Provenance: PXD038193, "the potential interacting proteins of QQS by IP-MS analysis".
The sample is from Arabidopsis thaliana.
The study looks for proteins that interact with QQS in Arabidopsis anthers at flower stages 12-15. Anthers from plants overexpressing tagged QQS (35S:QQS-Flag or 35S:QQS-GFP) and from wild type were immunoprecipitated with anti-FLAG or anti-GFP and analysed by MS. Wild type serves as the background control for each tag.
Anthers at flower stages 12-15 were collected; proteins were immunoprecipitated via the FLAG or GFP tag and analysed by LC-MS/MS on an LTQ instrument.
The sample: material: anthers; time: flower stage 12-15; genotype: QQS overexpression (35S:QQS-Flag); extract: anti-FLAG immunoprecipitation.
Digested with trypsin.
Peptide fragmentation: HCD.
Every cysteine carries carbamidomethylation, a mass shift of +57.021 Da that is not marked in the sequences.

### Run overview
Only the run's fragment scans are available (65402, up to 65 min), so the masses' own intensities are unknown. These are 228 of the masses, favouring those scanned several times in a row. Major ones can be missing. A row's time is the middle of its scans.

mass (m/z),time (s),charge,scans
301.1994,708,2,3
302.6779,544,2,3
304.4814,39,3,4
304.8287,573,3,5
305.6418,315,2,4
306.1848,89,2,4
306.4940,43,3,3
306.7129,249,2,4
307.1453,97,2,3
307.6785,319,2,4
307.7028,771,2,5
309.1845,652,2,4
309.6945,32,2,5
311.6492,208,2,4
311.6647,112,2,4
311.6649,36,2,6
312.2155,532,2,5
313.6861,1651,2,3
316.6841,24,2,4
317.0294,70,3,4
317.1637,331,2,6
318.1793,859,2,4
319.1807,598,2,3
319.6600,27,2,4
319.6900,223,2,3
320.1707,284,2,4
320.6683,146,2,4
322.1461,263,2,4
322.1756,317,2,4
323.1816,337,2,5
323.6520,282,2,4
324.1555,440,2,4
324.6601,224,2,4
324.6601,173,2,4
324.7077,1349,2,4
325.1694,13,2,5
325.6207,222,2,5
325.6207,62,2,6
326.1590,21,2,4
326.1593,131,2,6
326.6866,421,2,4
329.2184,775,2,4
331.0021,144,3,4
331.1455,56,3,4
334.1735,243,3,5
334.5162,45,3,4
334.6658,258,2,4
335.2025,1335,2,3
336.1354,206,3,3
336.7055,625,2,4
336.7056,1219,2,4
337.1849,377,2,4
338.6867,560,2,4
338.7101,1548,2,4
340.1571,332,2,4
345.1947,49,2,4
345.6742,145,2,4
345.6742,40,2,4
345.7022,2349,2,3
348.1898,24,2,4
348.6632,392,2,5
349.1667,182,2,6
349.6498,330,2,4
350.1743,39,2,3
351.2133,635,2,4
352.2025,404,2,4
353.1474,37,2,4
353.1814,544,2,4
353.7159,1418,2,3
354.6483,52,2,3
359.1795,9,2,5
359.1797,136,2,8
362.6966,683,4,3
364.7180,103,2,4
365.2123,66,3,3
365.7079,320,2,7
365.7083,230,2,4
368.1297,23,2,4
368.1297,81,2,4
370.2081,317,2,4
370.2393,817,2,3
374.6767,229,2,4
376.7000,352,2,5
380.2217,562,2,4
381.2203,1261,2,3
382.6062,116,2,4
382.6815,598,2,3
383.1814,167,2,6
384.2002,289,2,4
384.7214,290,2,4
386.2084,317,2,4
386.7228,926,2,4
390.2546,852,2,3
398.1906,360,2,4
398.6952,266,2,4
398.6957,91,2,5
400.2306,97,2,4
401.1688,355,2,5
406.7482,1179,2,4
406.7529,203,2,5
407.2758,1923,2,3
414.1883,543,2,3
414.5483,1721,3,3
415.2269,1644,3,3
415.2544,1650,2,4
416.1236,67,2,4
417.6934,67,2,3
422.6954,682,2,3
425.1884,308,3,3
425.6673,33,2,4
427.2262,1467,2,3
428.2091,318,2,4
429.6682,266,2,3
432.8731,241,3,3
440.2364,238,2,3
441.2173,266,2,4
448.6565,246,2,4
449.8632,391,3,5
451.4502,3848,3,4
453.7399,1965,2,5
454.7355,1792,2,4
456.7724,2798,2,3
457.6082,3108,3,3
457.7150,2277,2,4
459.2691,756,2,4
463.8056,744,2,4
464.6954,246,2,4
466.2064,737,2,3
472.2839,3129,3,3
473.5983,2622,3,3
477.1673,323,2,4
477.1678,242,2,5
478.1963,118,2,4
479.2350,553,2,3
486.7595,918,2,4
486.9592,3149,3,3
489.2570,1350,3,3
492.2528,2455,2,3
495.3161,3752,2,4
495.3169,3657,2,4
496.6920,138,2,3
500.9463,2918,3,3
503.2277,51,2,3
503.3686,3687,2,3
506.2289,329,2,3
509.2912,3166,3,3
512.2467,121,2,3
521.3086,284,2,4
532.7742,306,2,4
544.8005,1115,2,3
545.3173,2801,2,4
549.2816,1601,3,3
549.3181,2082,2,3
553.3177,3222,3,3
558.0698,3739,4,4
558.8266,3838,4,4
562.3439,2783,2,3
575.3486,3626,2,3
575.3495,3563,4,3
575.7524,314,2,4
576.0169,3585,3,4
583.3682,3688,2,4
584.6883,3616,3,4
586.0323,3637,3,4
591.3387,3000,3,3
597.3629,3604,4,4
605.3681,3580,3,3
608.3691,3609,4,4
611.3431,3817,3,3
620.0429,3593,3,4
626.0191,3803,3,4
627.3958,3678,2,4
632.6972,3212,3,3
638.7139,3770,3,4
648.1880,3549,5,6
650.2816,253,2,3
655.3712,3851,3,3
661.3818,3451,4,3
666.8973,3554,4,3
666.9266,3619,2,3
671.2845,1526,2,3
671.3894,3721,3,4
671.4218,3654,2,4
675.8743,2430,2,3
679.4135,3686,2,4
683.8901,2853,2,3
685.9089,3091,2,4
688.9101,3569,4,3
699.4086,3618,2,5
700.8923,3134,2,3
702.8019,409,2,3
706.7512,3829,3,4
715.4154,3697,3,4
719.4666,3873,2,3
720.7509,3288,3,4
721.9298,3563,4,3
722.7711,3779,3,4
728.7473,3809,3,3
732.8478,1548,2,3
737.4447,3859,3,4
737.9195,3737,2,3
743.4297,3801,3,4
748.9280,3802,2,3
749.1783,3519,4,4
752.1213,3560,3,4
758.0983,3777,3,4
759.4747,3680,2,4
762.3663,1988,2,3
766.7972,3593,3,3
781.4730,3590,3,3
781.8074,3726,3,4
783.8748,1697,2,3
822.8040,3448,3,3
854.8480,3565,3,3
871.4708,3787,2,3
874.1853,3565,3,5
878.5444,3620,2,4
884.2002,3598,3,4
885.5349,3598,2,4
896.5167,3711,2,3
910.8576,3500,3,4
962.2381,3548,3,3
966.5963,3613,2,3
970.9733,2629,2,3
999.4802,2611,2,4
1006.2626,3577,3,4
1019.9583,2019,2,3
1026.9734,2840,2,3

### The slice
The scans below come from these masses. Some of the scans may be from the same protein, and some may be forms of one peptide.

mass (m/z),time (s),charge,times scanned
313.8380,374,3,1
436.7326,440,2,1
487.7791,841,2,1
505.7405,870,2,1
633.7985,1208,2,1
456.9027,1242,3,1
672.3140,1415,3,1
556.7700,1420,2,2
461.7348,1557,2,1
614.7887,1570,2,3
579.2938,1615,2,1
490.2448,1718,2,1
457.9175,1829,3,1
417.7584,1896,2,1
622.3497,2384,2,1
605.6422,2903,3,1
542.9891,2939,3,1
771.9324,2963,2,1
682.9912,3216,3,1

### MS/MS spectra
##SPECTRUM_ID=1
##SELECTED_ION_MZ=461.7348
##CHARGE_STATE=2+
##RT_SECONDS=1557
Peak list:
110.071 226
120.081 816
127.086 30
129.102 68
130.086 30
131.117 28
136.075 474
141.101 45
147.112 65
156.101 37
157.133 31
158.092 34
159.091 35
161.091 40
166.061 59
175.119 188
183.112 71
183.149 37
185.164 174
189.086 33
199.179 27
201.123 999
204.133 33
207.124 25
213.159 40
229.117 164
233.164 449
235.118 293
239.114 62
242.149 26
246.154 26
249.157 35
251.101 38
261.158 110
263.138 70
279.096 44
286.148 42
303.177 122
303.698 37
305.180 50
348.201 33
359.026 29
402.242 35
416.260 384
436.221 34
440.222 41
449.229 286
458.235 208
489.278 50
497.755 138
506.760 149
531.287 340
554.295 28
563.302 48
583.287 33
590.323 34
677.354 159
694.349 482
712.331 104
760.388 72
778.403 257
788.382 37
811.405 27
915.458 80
Top hit: DLYDLGAR
Probability: 99%
Close rivals: none
From: GDSL esterase/lipase EXL6 (EXL6, Q93X94)
Matched peaks:
201.123	a2
694.349	y6
136.075	Y immonium
416.260	y4
531.287	y5
175.119	y1
229.117	b2
303.177	y3
286.148	y3-17
158.092	y1-17
246.154	y2
242.149	LGA internal
Likely also present: FILPHTSTSGVAR [z=3] - b2 261.158, y4 402.242, y5 489.278, y6 590.323, y7 677.354, y8 778.403, y9 915.458

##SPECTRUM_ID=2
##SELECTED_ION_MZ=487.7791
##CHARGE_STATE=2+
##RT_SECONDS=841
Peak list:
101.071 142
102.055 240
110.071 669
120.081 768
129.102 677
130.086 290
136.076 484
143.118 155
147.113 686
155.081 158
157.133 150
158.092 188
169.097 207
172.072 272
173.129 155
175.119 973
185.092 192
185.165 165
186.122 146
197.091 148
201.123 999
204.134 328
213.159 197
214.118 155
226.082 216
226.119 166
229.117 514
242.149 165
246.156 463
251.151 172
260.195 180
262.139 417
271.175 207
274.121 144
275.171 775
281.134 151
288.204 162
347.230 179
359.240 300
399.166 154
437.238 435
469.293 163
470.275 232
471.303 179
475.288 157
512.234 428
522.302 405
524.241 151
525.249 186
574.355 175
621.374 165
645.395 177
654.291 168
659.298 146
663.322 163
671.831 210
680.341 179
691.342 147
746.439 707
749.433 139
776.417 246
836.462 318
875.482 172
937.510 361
Top hit: VETAVQSLK
Probability: 99%
Close rivals: none
From: Chlorophyll(ide) b reductase NOL, chloroplastic (NOL, Q8LEU3)
Matched peaks:
201.123	a2
746.439	y7
147.113	y1
129.102	y1-18
229.117	b2
130.086	y1-17
102.055	E immonium
260.195	y2
347.230	y3
645.395	y6
574.355	y5
875.482	y8
475.288	y4
101.071	Q immonium
Likely also present: VNGGGHTSQVYAIR [z=3] - y1 175.119, b2 214.118, y2 288.204, y3 359.240, y4 522.302, y5 621.374, y6 749.433, y7 836.462, y8 937.510

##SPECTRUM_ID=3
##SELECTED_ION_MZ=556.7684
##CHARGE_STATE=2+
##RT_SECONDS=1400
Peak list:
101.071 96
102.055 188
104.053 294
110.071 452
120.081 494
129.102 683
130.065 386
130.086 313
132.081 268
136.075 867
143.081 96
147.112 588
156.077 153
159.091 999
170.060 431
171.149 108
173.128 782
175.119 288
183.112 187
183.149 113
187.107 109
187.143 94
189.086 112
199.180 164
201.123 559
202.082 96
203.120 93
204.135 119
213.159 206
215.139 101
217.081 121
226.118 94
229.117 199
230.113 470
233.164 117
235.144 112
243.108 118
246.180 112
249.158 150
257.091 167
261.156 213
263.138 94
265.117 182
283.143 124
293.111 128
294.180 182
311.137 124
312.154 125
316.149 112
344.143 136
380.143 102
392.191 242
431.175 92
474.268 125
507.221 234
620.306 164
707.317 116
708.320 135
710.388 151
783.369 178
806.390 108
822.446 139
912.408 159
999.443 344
Top hit: ISEYLDMNK
Probability: 99%
Close rivals: none
From: Protein VACUOLELESS1 (VCL1, Q93VQ0)
Matched peaks:
136.075	Y immonium
173.128	a2
129.102	y1-18
147.112	y1
201.123	b2
999.443	y8
130.086	y1-17
104.053	M immonium
392.191	y3
507.221	y4
261.156	y2
102.055	E immonium
183.112	b2-18
783.369	y6
620.306	y5
912.408	y7
312.154	b3-18
380.143	SEY internal

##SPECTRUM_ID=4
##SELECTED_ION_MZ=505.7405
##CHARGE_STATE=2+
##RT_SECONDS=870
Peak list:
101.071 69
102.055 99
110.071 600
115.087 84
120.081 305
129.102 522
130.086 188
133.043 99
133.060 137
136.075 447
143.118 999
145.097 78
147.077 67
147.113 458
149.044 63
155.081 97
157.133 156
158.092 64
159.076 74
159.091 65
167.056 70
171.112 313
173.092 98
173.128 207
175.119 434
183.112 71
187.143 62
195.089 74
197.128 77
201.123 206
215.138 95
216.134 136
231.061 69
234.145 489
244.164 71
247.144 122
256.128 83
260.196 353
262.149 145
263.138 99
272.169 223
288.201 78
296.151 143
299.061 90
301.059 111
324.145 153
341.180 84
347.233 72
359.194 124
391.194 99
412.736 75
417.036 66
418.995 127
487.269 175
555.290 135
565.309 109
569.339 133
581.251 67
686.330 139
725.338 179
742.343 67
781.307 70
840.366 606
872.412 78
Top hit: AVDCNYIR
Probability: 98%
Close rivals: none
From: Protein ENHANCED DISEASE RESISTANCE 2-like (EDR2L, Q8VZF6) (or a close relative)
Matched peaks:
143.118	a2
840.366	y6
136.075	Y immonium
175.119	y1
171.112	b2
725.338	y5
565.309	y4
133.043	C(cam) immonium
391.194	NYI internal
288.201	y2
158.092	y1-17

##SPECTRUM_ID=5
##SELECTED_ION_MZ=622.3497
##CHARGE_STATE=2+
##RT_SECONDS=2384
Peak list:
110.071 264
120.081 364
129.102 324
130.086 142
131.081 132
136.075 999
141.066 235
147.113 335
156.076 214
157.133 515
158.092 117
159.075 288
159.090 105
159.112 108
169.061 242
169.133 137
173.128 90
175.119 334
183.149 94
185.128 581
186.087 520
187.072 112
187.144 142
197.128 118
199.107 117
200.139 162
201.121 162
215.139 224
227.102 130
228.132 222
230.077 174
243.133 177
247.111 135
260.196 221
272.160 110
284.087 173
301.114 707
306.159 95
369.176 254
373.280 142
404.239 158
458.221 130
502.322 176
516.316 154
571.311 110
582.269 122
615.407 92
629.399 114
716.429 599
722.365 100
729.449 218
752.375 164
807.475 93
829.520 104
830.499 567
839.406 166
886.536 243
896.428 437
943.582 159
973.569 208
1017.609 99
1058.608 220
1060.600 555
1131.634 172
Top hit: ANDLTNIEILK
Probability: 99%
Close rivals: none
From: Exocyst complex component SEC6 (SEC6, Q94AI6)
Matched peaks:
301.114	b3
830.499	y7
186.087	b2
147.113	y1
129.102	y1-18
169.061	b2-17
260.196	y2
1058.608	y9
729.449	y6
502.322	y4
284.087	b3-17
943.582	y8
130.086	y1-17
373.280	y3
458.221	TNIE internal
158.092	a2
615.407	y5

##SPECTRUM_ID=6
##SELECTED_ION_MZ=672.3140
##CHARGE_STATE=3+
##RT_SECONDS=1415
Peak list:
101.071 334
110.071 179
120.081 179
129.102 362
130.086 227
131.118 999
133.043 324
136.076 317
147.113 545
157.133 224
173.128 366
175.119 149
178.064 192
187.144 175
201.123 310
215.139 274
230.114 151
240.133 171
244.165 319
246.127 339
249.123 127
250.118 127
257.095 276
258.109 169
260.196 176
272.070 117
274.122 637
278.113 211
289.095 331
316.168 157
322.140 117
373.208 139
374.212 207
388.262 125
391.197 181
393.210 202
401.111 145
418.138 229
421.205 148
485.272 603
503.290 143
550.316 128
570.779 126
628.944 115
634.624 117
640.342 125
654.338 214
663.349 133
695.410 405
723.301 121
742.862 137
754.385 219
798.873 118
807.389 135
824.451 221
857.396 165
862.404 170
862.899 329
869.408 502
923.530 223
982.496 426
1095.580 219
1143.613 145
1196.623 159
Top hit: LCQECQTLIDNHDQIK
Probability: 99%
Close rivals: none
From: Exocyst complex component SEC6 (SEC6, Q94AI6)
Matched peaks:
274.122	b2
485.272	y4-18
147.113	y1
869.408	y7
982.496	y8
129.102	y1-18
246.127	a2
101.071	Q immonium
862.899	y14-17^2
133.043	C(cam) immonium
418.138	CQE internal
130.086	y1-17
754.385	y6
1095.580	y9
654.338	y11-17^2
110.071	H immonium
260.196	y2
862.404	y14-18^2
1196.623	y10
742.862	y12^2
807.389	y13^2
640.342	y5
798.873	y13-17^2
634.624	y15^3

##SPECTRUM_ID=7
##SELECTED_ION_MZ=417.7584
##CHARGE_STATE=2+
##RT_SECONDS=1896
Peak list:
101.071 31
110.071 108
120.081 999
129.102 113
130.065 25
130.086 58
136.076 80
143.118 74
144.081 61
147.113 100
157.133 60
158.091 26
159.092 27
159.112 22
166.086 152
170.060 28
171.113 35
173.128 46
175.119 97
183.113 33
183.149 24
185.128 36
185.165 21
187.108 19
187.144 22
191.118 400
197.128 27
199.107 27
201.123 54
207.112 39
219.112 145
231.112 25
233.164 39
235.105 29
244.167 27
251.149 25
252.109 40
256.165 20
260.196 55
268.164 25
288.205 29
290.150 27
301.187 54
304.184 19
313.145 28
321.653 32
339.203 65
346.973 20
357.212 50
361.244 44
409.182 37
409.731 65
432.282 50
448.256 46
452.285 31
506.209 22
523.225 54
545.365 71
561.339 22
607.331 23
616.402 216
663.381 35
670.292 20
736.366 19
Top hit: AFALATIK
Probability: 99%
Close rivals: none
From: Protein VACUOLELESS1 (VCL1, Q93VQ0)
Matched peaks:
120.081	F immonium
191.118	a2
616.402	y6
219.112	b2
129.102	y1-18
147.113	y1
545.365	y5
157.133	AL-28 internal
130.086	y1-17
260.196	y2
357.212	ALAT internal
432.282	y4
361.244	y3
185.128	AL internal
290.150	b3
256.165	ALA internal

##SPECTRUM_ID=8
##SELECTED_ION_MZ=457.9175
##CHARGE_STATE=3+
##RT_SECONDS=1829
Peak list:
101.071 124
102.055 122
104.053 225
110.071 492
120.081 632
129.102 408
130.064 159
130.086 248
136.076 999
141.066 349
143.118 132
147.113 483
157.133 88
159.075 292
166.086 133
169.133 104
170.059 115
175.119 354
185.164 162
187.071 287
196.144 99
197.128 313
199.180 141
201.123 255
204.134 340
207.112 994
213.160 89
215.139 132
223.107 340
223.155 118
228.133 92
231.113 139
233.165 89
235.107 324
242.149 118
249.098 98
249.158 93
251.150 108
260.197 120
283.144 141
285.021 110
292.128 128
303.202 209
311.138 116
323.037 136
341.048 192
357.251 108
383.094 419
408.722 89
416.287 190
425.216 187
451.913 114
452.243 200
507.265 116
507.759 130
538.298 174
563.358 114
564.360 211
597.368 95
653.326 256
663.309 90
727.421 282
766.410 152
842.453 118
Top hit: QLVQHLDLSYR
Probability: 99%
Close rivals: none
From: Transducin/WD40 repeat-like superfamily protein (At4g11270, Q9SUT4)
Matched peaks:
136.076	Y immonium
110.071	H immonium
175.119	y1
653.326	y5
452.243	y7^2
425.216	y3
538.298	y4
766.410	y6
507.759	y8-17^2
101.071	a1
242.149	b2
507.265	y8-18^2
451.913	p-18^3
408.722	b7-18^2

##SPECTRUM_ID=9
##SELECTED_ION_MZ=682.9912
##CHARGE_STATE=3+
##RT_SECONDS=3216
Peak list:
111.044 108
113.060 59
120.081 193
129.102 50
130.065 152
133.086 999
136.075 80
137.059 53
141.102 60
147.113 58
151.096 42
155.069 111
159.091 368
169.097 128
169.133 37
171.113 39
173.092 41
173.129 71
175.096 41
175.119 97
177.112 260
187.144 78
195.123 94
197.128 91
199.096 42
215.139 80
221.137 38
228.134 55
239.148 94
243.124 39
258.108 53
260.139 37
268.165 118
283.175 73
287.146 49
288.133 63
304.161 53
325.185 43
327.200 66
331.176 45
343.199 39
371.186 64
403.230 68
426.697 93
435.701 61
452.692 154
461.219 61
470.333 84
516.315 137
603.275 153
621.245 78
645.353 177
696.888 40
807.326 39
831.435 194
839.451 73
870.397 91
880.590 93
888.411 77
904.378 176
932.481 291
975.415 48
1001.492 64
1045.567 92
Top hit: ATGPVVVDFWAPWCGPCK
Probability: 90%
Close rivals: none
From: Thioredoxin M2, chloroplastic (TRXM2, Q9SEU8)
Matched peaks:
159.091	W immonium
120.081	F immonium
904.378	y7
452.692	y7^2
621.245	y5
461.219	y4
147.113	y1
129.102	y1-18
975.415	y8
173.092	b2
807.326	y6

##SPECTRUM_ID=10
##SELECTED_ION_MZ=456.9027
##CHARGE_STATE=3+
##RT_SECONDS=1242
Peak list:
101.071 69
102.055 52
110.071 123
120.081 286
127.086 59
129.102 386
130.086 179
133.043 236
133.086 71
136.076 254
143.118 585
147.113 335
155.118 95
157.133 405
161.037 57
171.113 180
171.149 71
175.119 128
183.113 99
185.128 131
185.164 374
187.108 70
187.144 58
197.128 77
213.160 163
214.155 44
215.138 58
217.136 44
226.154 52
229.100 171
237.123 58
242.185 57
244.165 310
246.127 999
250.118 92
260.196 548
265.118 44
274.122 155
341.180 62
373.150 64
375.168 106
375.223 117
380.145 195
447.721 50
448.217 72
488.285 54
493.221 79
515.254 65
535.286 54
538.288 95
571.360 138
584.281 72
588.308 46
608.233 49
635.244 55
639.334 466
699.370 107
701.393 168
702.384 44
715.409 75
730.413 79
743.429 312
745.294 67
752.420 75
Top hit: AIQLVVHDDACK
Probability: 90%
Close rivals: none
From: F5O11.10 (Q9LNA8)
Matched peaks:
157.133	a2
129.102	y1-18
147.113	y1
133.043	C(cam) immonium
130.086	y1-17
185.128	b2
110.071	H immonium
584.281	y10-17^2
101.071	Q immonium
745.294	y6
373.150	y6^2
608.233	y5

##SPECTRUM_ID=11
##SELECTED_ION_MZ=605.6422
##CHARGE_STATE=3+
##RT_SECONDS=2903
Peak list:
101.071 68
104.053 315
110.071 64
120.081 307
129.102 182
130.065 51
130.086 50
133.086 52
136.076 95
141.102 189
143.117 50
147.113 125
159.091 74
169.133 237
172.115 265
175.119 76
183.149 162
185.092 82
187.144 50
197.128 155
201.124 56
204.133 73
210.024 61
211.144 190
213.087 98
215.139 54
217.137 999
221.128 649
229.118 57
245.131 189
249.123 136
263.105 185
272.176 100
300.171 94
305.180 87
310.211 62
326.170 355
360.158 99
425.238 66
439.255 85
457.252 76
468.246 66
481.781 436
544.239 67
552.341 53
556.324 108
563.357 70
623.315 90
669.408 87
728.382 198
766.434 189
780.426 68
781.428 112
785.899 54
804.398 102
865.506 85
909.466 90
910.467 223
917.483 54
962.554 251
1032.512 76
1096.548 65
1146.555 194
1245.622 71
Top hit: MIDPLVNDLAQHYTGK
Probability: 99%
Close rivals: none
From: Thioredoxin M2, chloroplastic (TRXM2, Q9SEU8)
Matched peaks:
217.137	a2
326.170	IDP internal
104.053	M immonium
728.382	y13^2
1146.555	y10
245.131	b2
129.102	y1-18
147.113	y1
804.398	y7
360.158	b3
136.076	Y immonium
623.315	y11^2
305.180	y3
439.255	IDPL internal
1032.512	y9
204.133	y2
1245.622	y11
101.071	Q immonium
425.238	DPLV internal
468.246	y4
110.071	H immonium
310.211	PLV internal
917.483	y8
785.899	y14^2
130.086	y1-17

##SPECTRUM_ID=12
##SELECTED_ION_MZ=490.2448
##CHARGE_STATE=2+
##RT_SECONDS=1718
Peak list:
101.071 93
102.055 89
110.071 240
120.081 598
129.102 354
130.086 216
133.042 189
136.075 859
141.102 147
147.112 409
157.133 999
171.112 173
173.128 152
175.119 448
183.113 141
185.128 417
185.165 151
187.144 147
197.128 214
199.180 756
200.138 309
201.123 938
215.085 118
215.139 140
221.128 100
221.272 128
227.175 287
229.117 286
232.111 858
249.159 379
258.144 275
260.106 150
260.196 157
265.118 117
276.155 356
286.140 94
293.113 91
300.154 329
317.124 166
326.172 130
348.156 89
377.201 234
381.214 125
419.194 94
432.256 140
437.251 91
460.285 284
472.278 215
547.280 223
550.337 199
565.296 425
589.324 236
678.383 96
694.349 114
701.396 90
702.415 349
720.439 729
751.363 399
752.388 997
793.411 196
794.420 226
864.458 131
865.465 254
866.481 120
Top hit: DLGFDVASR
Probability: 99%
Close rivals: none
From: Mitogen-activated protein kinase kinase 3 (MKK3, O80396)
Matched peaks:
201.123	a2
120.081	F immonium
175.119	y1
751.363	y7
229.117	b2
258.144	a3
547.280	y5
432.256	y4
864.458	y8
694.349	y6
286.140	b3

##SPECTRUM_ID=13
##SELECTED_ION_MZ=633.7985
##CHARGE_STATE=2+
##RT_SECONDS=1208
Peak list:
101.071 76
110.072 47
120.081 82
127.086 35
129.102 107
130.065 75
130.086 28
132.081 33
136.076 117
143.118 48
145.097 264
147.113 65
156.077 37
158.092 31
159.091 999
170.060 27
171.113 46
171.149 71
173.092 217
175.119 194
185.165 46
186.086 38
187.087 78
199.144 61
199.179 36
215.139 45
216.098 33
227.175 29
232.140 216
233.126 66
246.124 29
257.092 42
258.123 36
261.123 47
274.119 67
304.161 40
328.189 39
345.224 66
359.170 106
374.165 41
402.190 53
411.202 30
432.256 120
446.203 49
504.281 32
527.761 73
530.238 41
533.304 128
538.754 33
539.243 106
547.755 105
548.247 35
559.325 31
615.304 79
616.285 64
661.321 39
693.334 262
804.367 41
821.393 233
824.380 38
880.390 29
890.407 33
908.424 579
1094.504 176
Top hit: TAWSQCTSIGR
Probability: 99%
Close rivals: none
From: Cathepsin B-like protease 2 (CATHB2, Q93VC9)
Matched peaks:
159.091	W immonium
908.424	y8
145.097	a2
693.334	y6
821.393	y7
173.092	b2
232.140	y2
175.119	y1
1094.504	y9
533.304	y5
432.256	y4
359.170	b3
539.243	y9-17^2
547.755	y9^2
101.071	Q immonium
274.119	WS internal
345.224	y3
446.203	b4
143.118	IG-28 internal
171.113	IG internal
804.367	y7-17
258.123	AW internal
216.098	SQ internal
538.754	y9-18^2
890.407	y8-18
158.092	y1-17
411.202	y7^2
246.124	WS-28 internal

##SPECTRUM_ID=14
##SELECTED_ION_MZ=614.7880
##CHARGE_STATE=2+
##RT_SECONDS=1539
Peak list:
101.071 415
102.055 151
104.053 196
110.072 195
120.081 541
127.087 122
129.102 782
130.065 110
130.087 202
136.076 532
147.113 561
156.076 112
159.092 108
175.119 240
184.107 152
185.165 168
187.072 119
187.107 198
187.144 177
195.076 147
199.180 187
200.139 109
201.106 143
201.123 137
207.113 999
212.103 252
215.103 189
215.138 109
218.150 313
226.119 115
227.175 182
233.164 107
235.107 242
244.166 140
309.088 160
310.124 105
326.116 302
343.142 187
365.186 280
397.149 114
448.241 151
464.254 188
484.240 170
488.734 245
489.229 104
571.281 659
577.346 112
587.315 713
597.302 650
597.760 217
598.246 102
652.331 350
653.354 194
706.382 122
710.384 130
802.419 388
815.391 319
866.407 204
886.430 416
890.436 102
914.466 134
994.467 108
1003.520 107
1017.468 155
Top hit: NPMAYGFTEAK
Probability: 99%
Close rivals: none
From: GDSL esterase/lipase EXL6 (EXL6, Q93X94)
Matched peaks:
129.102	y1-18
147.113	y1
120.081	F immonium
136.076	Y immonium
886.430	y8
652.331	y6
815.391	y7
218.150	y2
326.116	b3-17
212.103	b2
130.087	y1-17
104.053	M immonium
343.142	b3
1017.468	y9
184.107	a2
102.055	E immonium
448.241	y4
195.076	b2-17
201.123	y2-17
397.149	b4-17
200.139	y2-18
Likely also present: SFQCELVM[+15.9949]AK [z=2] - b2 235.107, y3 365.186, y4 464.254, y6 706.382, y7 866.407, y8 994.467

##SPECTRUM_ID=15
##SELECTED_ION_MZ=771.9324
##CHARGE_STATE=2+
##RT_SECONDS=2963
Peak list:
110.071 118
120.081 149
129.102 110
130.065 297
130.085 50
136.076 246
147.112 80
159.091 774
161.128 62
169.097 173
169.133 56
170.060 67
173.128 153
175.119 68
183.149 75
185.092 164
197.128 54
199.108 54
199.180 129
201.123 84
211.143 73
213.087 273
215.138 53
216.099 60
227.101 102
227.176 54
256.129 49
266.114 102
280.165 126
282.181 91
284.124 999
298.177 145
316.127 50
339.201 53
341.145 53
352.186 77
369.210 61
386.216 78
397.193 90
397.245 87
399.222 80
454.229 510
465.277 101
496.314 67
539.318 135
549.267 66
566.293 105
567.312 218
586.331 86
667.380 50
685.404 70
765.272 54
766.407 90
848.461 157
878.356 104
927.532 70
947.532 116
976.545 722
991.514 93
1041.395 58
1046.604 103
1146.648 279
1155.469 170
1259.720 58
Top hit: DPAIGIPLSIQQYK
Probability: 99%
Close rivals: none
From: Protein VACUOLELESS1 (VCL1, Q93VQ0)
Matched peaks:
284.124	b3
976.545	y8
454.229	b5
1146.648	y10
213.087	b2
136.076	Y immonium
567.312	b6
169.097	PA internal
185.092	a2
173.128	LS-28 internal
298.177	PLS internal
539.318	a6
280.165	PLS-18 internal
129.102	y1-18
566.293	y4
266.114	b3-18
282.181	PAI internal
766.407	y6
201.123	LS internal
147.112	y1
183.149	IP-28 internal
211.143	IP internal
549.267	y4-17
339.201	PAIG internal
667.380	PLSIQQ internal
130.085	y1-17
256.129	a3

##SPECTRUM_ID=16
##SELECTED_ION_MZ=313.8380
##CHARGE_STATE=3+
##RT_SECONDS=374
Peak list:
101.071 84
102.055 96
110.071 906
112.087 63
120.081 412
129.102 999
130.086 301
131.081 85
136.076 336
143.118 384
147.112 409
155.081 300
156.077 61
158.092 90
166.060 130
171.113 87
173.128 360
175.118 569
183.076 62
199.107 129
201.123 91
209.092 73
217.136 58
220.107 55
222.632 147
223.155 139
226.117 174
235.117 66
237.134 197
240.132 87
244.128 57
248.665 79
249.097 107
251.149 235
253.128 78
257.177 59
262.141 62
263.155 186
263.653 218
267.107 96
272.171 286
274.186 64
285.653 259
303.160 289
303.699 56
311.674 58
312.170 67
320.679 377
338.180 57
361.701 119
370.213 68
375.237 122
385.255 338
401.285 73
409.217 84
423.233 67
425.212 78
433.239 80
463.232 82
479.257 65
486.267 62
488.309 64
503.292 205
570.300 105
Top hit: EAVHQTVR
Probability: 99%
Close rivals: none
From: Exocyst complex component SEC6 (SEC6, Q94AI6)
Matched peaks:
110.071	H immonium
175.118	y1
320.679	y5^2
503.292	y4
375.237	y3
361.701	y6-17^2
102.055	a1
158.092	y1-17
101.071	Q immonium
370.213	y6^2
274.186	y2
112.087	R-17 immonium
486.267	y4-17
183.076	b2-18
311.674	y5-18^2

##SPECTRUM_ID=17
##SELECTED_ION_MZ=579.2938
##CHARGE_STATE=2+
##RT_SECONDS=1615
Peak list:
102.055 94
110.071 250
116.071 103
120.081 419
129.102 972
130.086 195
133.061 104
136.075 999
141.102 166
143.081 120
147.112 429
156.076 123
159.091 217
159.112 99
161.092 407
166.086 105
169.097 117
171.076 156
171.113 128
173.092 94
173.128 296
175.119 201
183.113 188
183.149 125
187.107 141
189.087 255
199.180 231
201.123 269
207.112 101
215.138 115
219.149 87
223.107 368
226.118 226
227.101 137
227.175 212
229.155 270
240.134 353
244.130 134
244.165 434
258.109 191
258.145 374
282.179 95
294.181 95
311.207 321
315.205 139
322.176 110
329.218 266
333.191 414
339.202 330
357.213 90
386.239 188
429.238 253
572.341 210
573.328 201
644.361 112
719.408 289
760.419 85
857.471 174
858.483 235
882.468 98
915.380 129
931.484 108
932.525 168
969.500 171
Top hit: TSSYFSVAAPK
Probability: 99%
Close rivals: none
From: MBP2 (AXX17_At1g46270, A0A178WH63)
Matched peaks:
136.075	Y immonium
129.102	y1-18
244.165	y2
147.112	y1
120.081	F immonium
161.092	a2
258.145	SVA internal
240.134	AAP internal
339.202	VAAP internal
719.408	y7
189.087	b2
572.341	y6
130.086	y1-17
258.109	b3-18
386.239	y4
969.500	y9
171.076	b2-18
315.205	y3
882.468	y8

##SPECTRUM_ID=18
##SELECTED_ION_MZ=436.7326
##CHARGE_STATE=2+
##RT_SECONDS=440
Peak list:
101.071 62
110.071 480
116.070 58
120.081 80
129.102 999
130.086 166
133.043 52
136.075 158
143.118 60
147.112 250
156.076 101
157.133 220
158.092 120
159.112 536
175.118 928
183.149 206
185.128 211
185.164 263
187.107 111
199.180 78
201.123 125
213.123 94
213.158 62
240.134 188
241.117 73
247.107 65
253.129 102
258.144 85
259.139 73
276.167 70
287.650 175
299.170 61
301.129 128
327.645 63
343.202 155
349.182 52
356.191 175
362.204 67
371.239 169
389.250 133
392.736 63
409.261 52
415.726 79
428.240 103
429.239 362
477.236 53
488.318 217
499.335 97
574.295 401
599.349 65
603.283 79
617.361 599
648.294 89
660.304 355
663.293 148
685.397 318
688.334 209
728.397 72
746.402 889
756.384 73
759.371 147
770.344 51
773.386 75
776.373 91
Top hit: IANPQSSR
Probability: 99%
Close rivals: none
From: F5O11.10 (Q9LNA8)
Matched peaks:
175.118	y1
574.295	y5
157.133	a2
185.128	b2
688.334	y6
287.650	y5^2
759.371	y7
158.092	y1-17
101.071	Q immonium
299.170	b3
477.236	y4
349.182	y3

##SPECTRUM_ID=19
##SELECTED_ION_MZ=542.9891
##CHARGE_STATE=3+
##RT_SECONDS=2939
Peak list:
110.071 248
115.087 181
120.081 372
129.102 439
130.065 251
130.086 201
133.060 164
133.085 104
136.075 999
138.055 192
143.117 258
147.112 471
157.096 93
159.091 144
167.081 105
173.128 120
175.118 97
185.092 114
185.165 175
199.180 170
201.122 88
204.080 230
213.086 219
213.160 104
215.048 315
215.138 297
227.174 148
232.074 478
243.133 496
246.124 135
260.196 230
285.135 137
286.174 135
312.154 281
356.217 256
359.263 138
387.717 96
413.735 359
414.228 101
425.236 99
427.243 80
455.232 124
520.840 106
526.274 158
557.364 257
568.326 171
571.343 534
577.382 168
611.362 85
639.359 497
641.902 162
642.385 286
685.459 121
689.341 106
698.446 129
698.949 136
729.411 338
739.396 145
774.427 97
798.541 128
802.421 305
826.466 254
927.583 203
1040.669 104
Top hit: ACLELIELKPTVIK
Probability: 99%
Close rivals: none
From: Hydroxyethylthiazole kinase (THIM, Q9LIQ4)
Matched peaks:
232.074	b2
147.112	y1
129.102	y1-18
557.364	y5
356.217	LEL internal
204.080	a2
260.196	y2
927.583	y8
130.086	y1-17
577.382	y10^2
641.902	y11^2
359.263	y3
698.949	y12^2 13C
698.446	y12^2
798.541	y7
685.459	y6
520.840	y9^2
1040.669	y9

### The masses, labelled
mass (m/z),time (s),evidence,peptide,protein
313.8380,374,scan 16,EAVHQTVR,SEC6
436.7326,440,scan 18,IANPQSSR,F5O11.10 (Q9LNA8)
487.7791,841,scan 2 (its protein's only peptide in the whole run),VETAVQSLK,NOL (rests on one peptide)
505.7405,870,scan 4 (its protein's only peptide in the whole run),AVDCNYIR,EDR2L (or a close relative) (rests on one peptide)
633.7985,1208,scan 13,TAWSQCTSIGR,CATHB2
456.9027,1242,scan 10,AIQLVVHDDACK,F5O11.10 (Q9LNA8)
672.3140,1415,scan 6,LCQECQTLIDNHDQIK,SEC6
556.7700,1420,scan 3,ISEYLDMNK,VCL1
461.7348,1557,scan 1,DLYDLGAR,EXL6
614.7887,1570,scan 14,NPMAYGFTEAK,EXL6
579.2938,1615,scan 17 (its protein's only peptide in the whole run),TSSYFSVAAPK,MBP2 (A0A178WH63) (rests on one peptide)
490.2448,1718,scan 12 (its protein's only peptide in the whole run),DLGFDVASR,MKK3 (rests on one peptide)
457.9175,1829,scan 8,QLVQHLDLSYR,Transducin/WD40 repeat-like superfamily protein (Q9SUT4)
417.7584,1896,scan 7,AFALATIK,VCL1
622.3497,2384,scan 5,ANDLTNIEILK,SEC6
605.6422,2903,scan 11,MIDPLVNDLAQHYTGK,TRXM2
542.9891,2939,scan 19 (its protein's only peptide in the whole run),ACLELIELKPTVIK,THIM (rests on one peptide)
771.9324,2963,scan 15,DPAIGIPLSIQQYK,VCL1
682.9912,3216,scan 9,ATGPVVVDFWAPWCGPCK,TRXM2

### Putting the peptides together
- Scans 1 and 14: 2 peptides of GDSL esterase/lipase EXL6 (EXL6, Q93X94). These scans cover residues 203-210 and 285-295 of its 343 residues.
- Scans 3, 7 and 15: 3 peptides of Protein VACUOLELESS1 (VCL1, Q93VQ0). These scans cover residues 447-460, 483-491 and 753-760 of its 858 residues.
- Scans 5, 6 and 16: 3 peptides of Exocyst complex component SEC6 (SEC6, Q94AI6). These scans cover residues 87-102, 351-361 and 541-548 of its 752 residues.
- Scans 9 and 11: 2 peptides of Thioredoxin M2, chloroplastic (TRXM2, Q9SEU8). These scans cover residues 97-130 of its 186 residues.
- Scans 10 and 18: 2 peptides of F5O11.10 (Q9LNA8). These scans cover residues 560-571 and 748-755 of its 856 residues.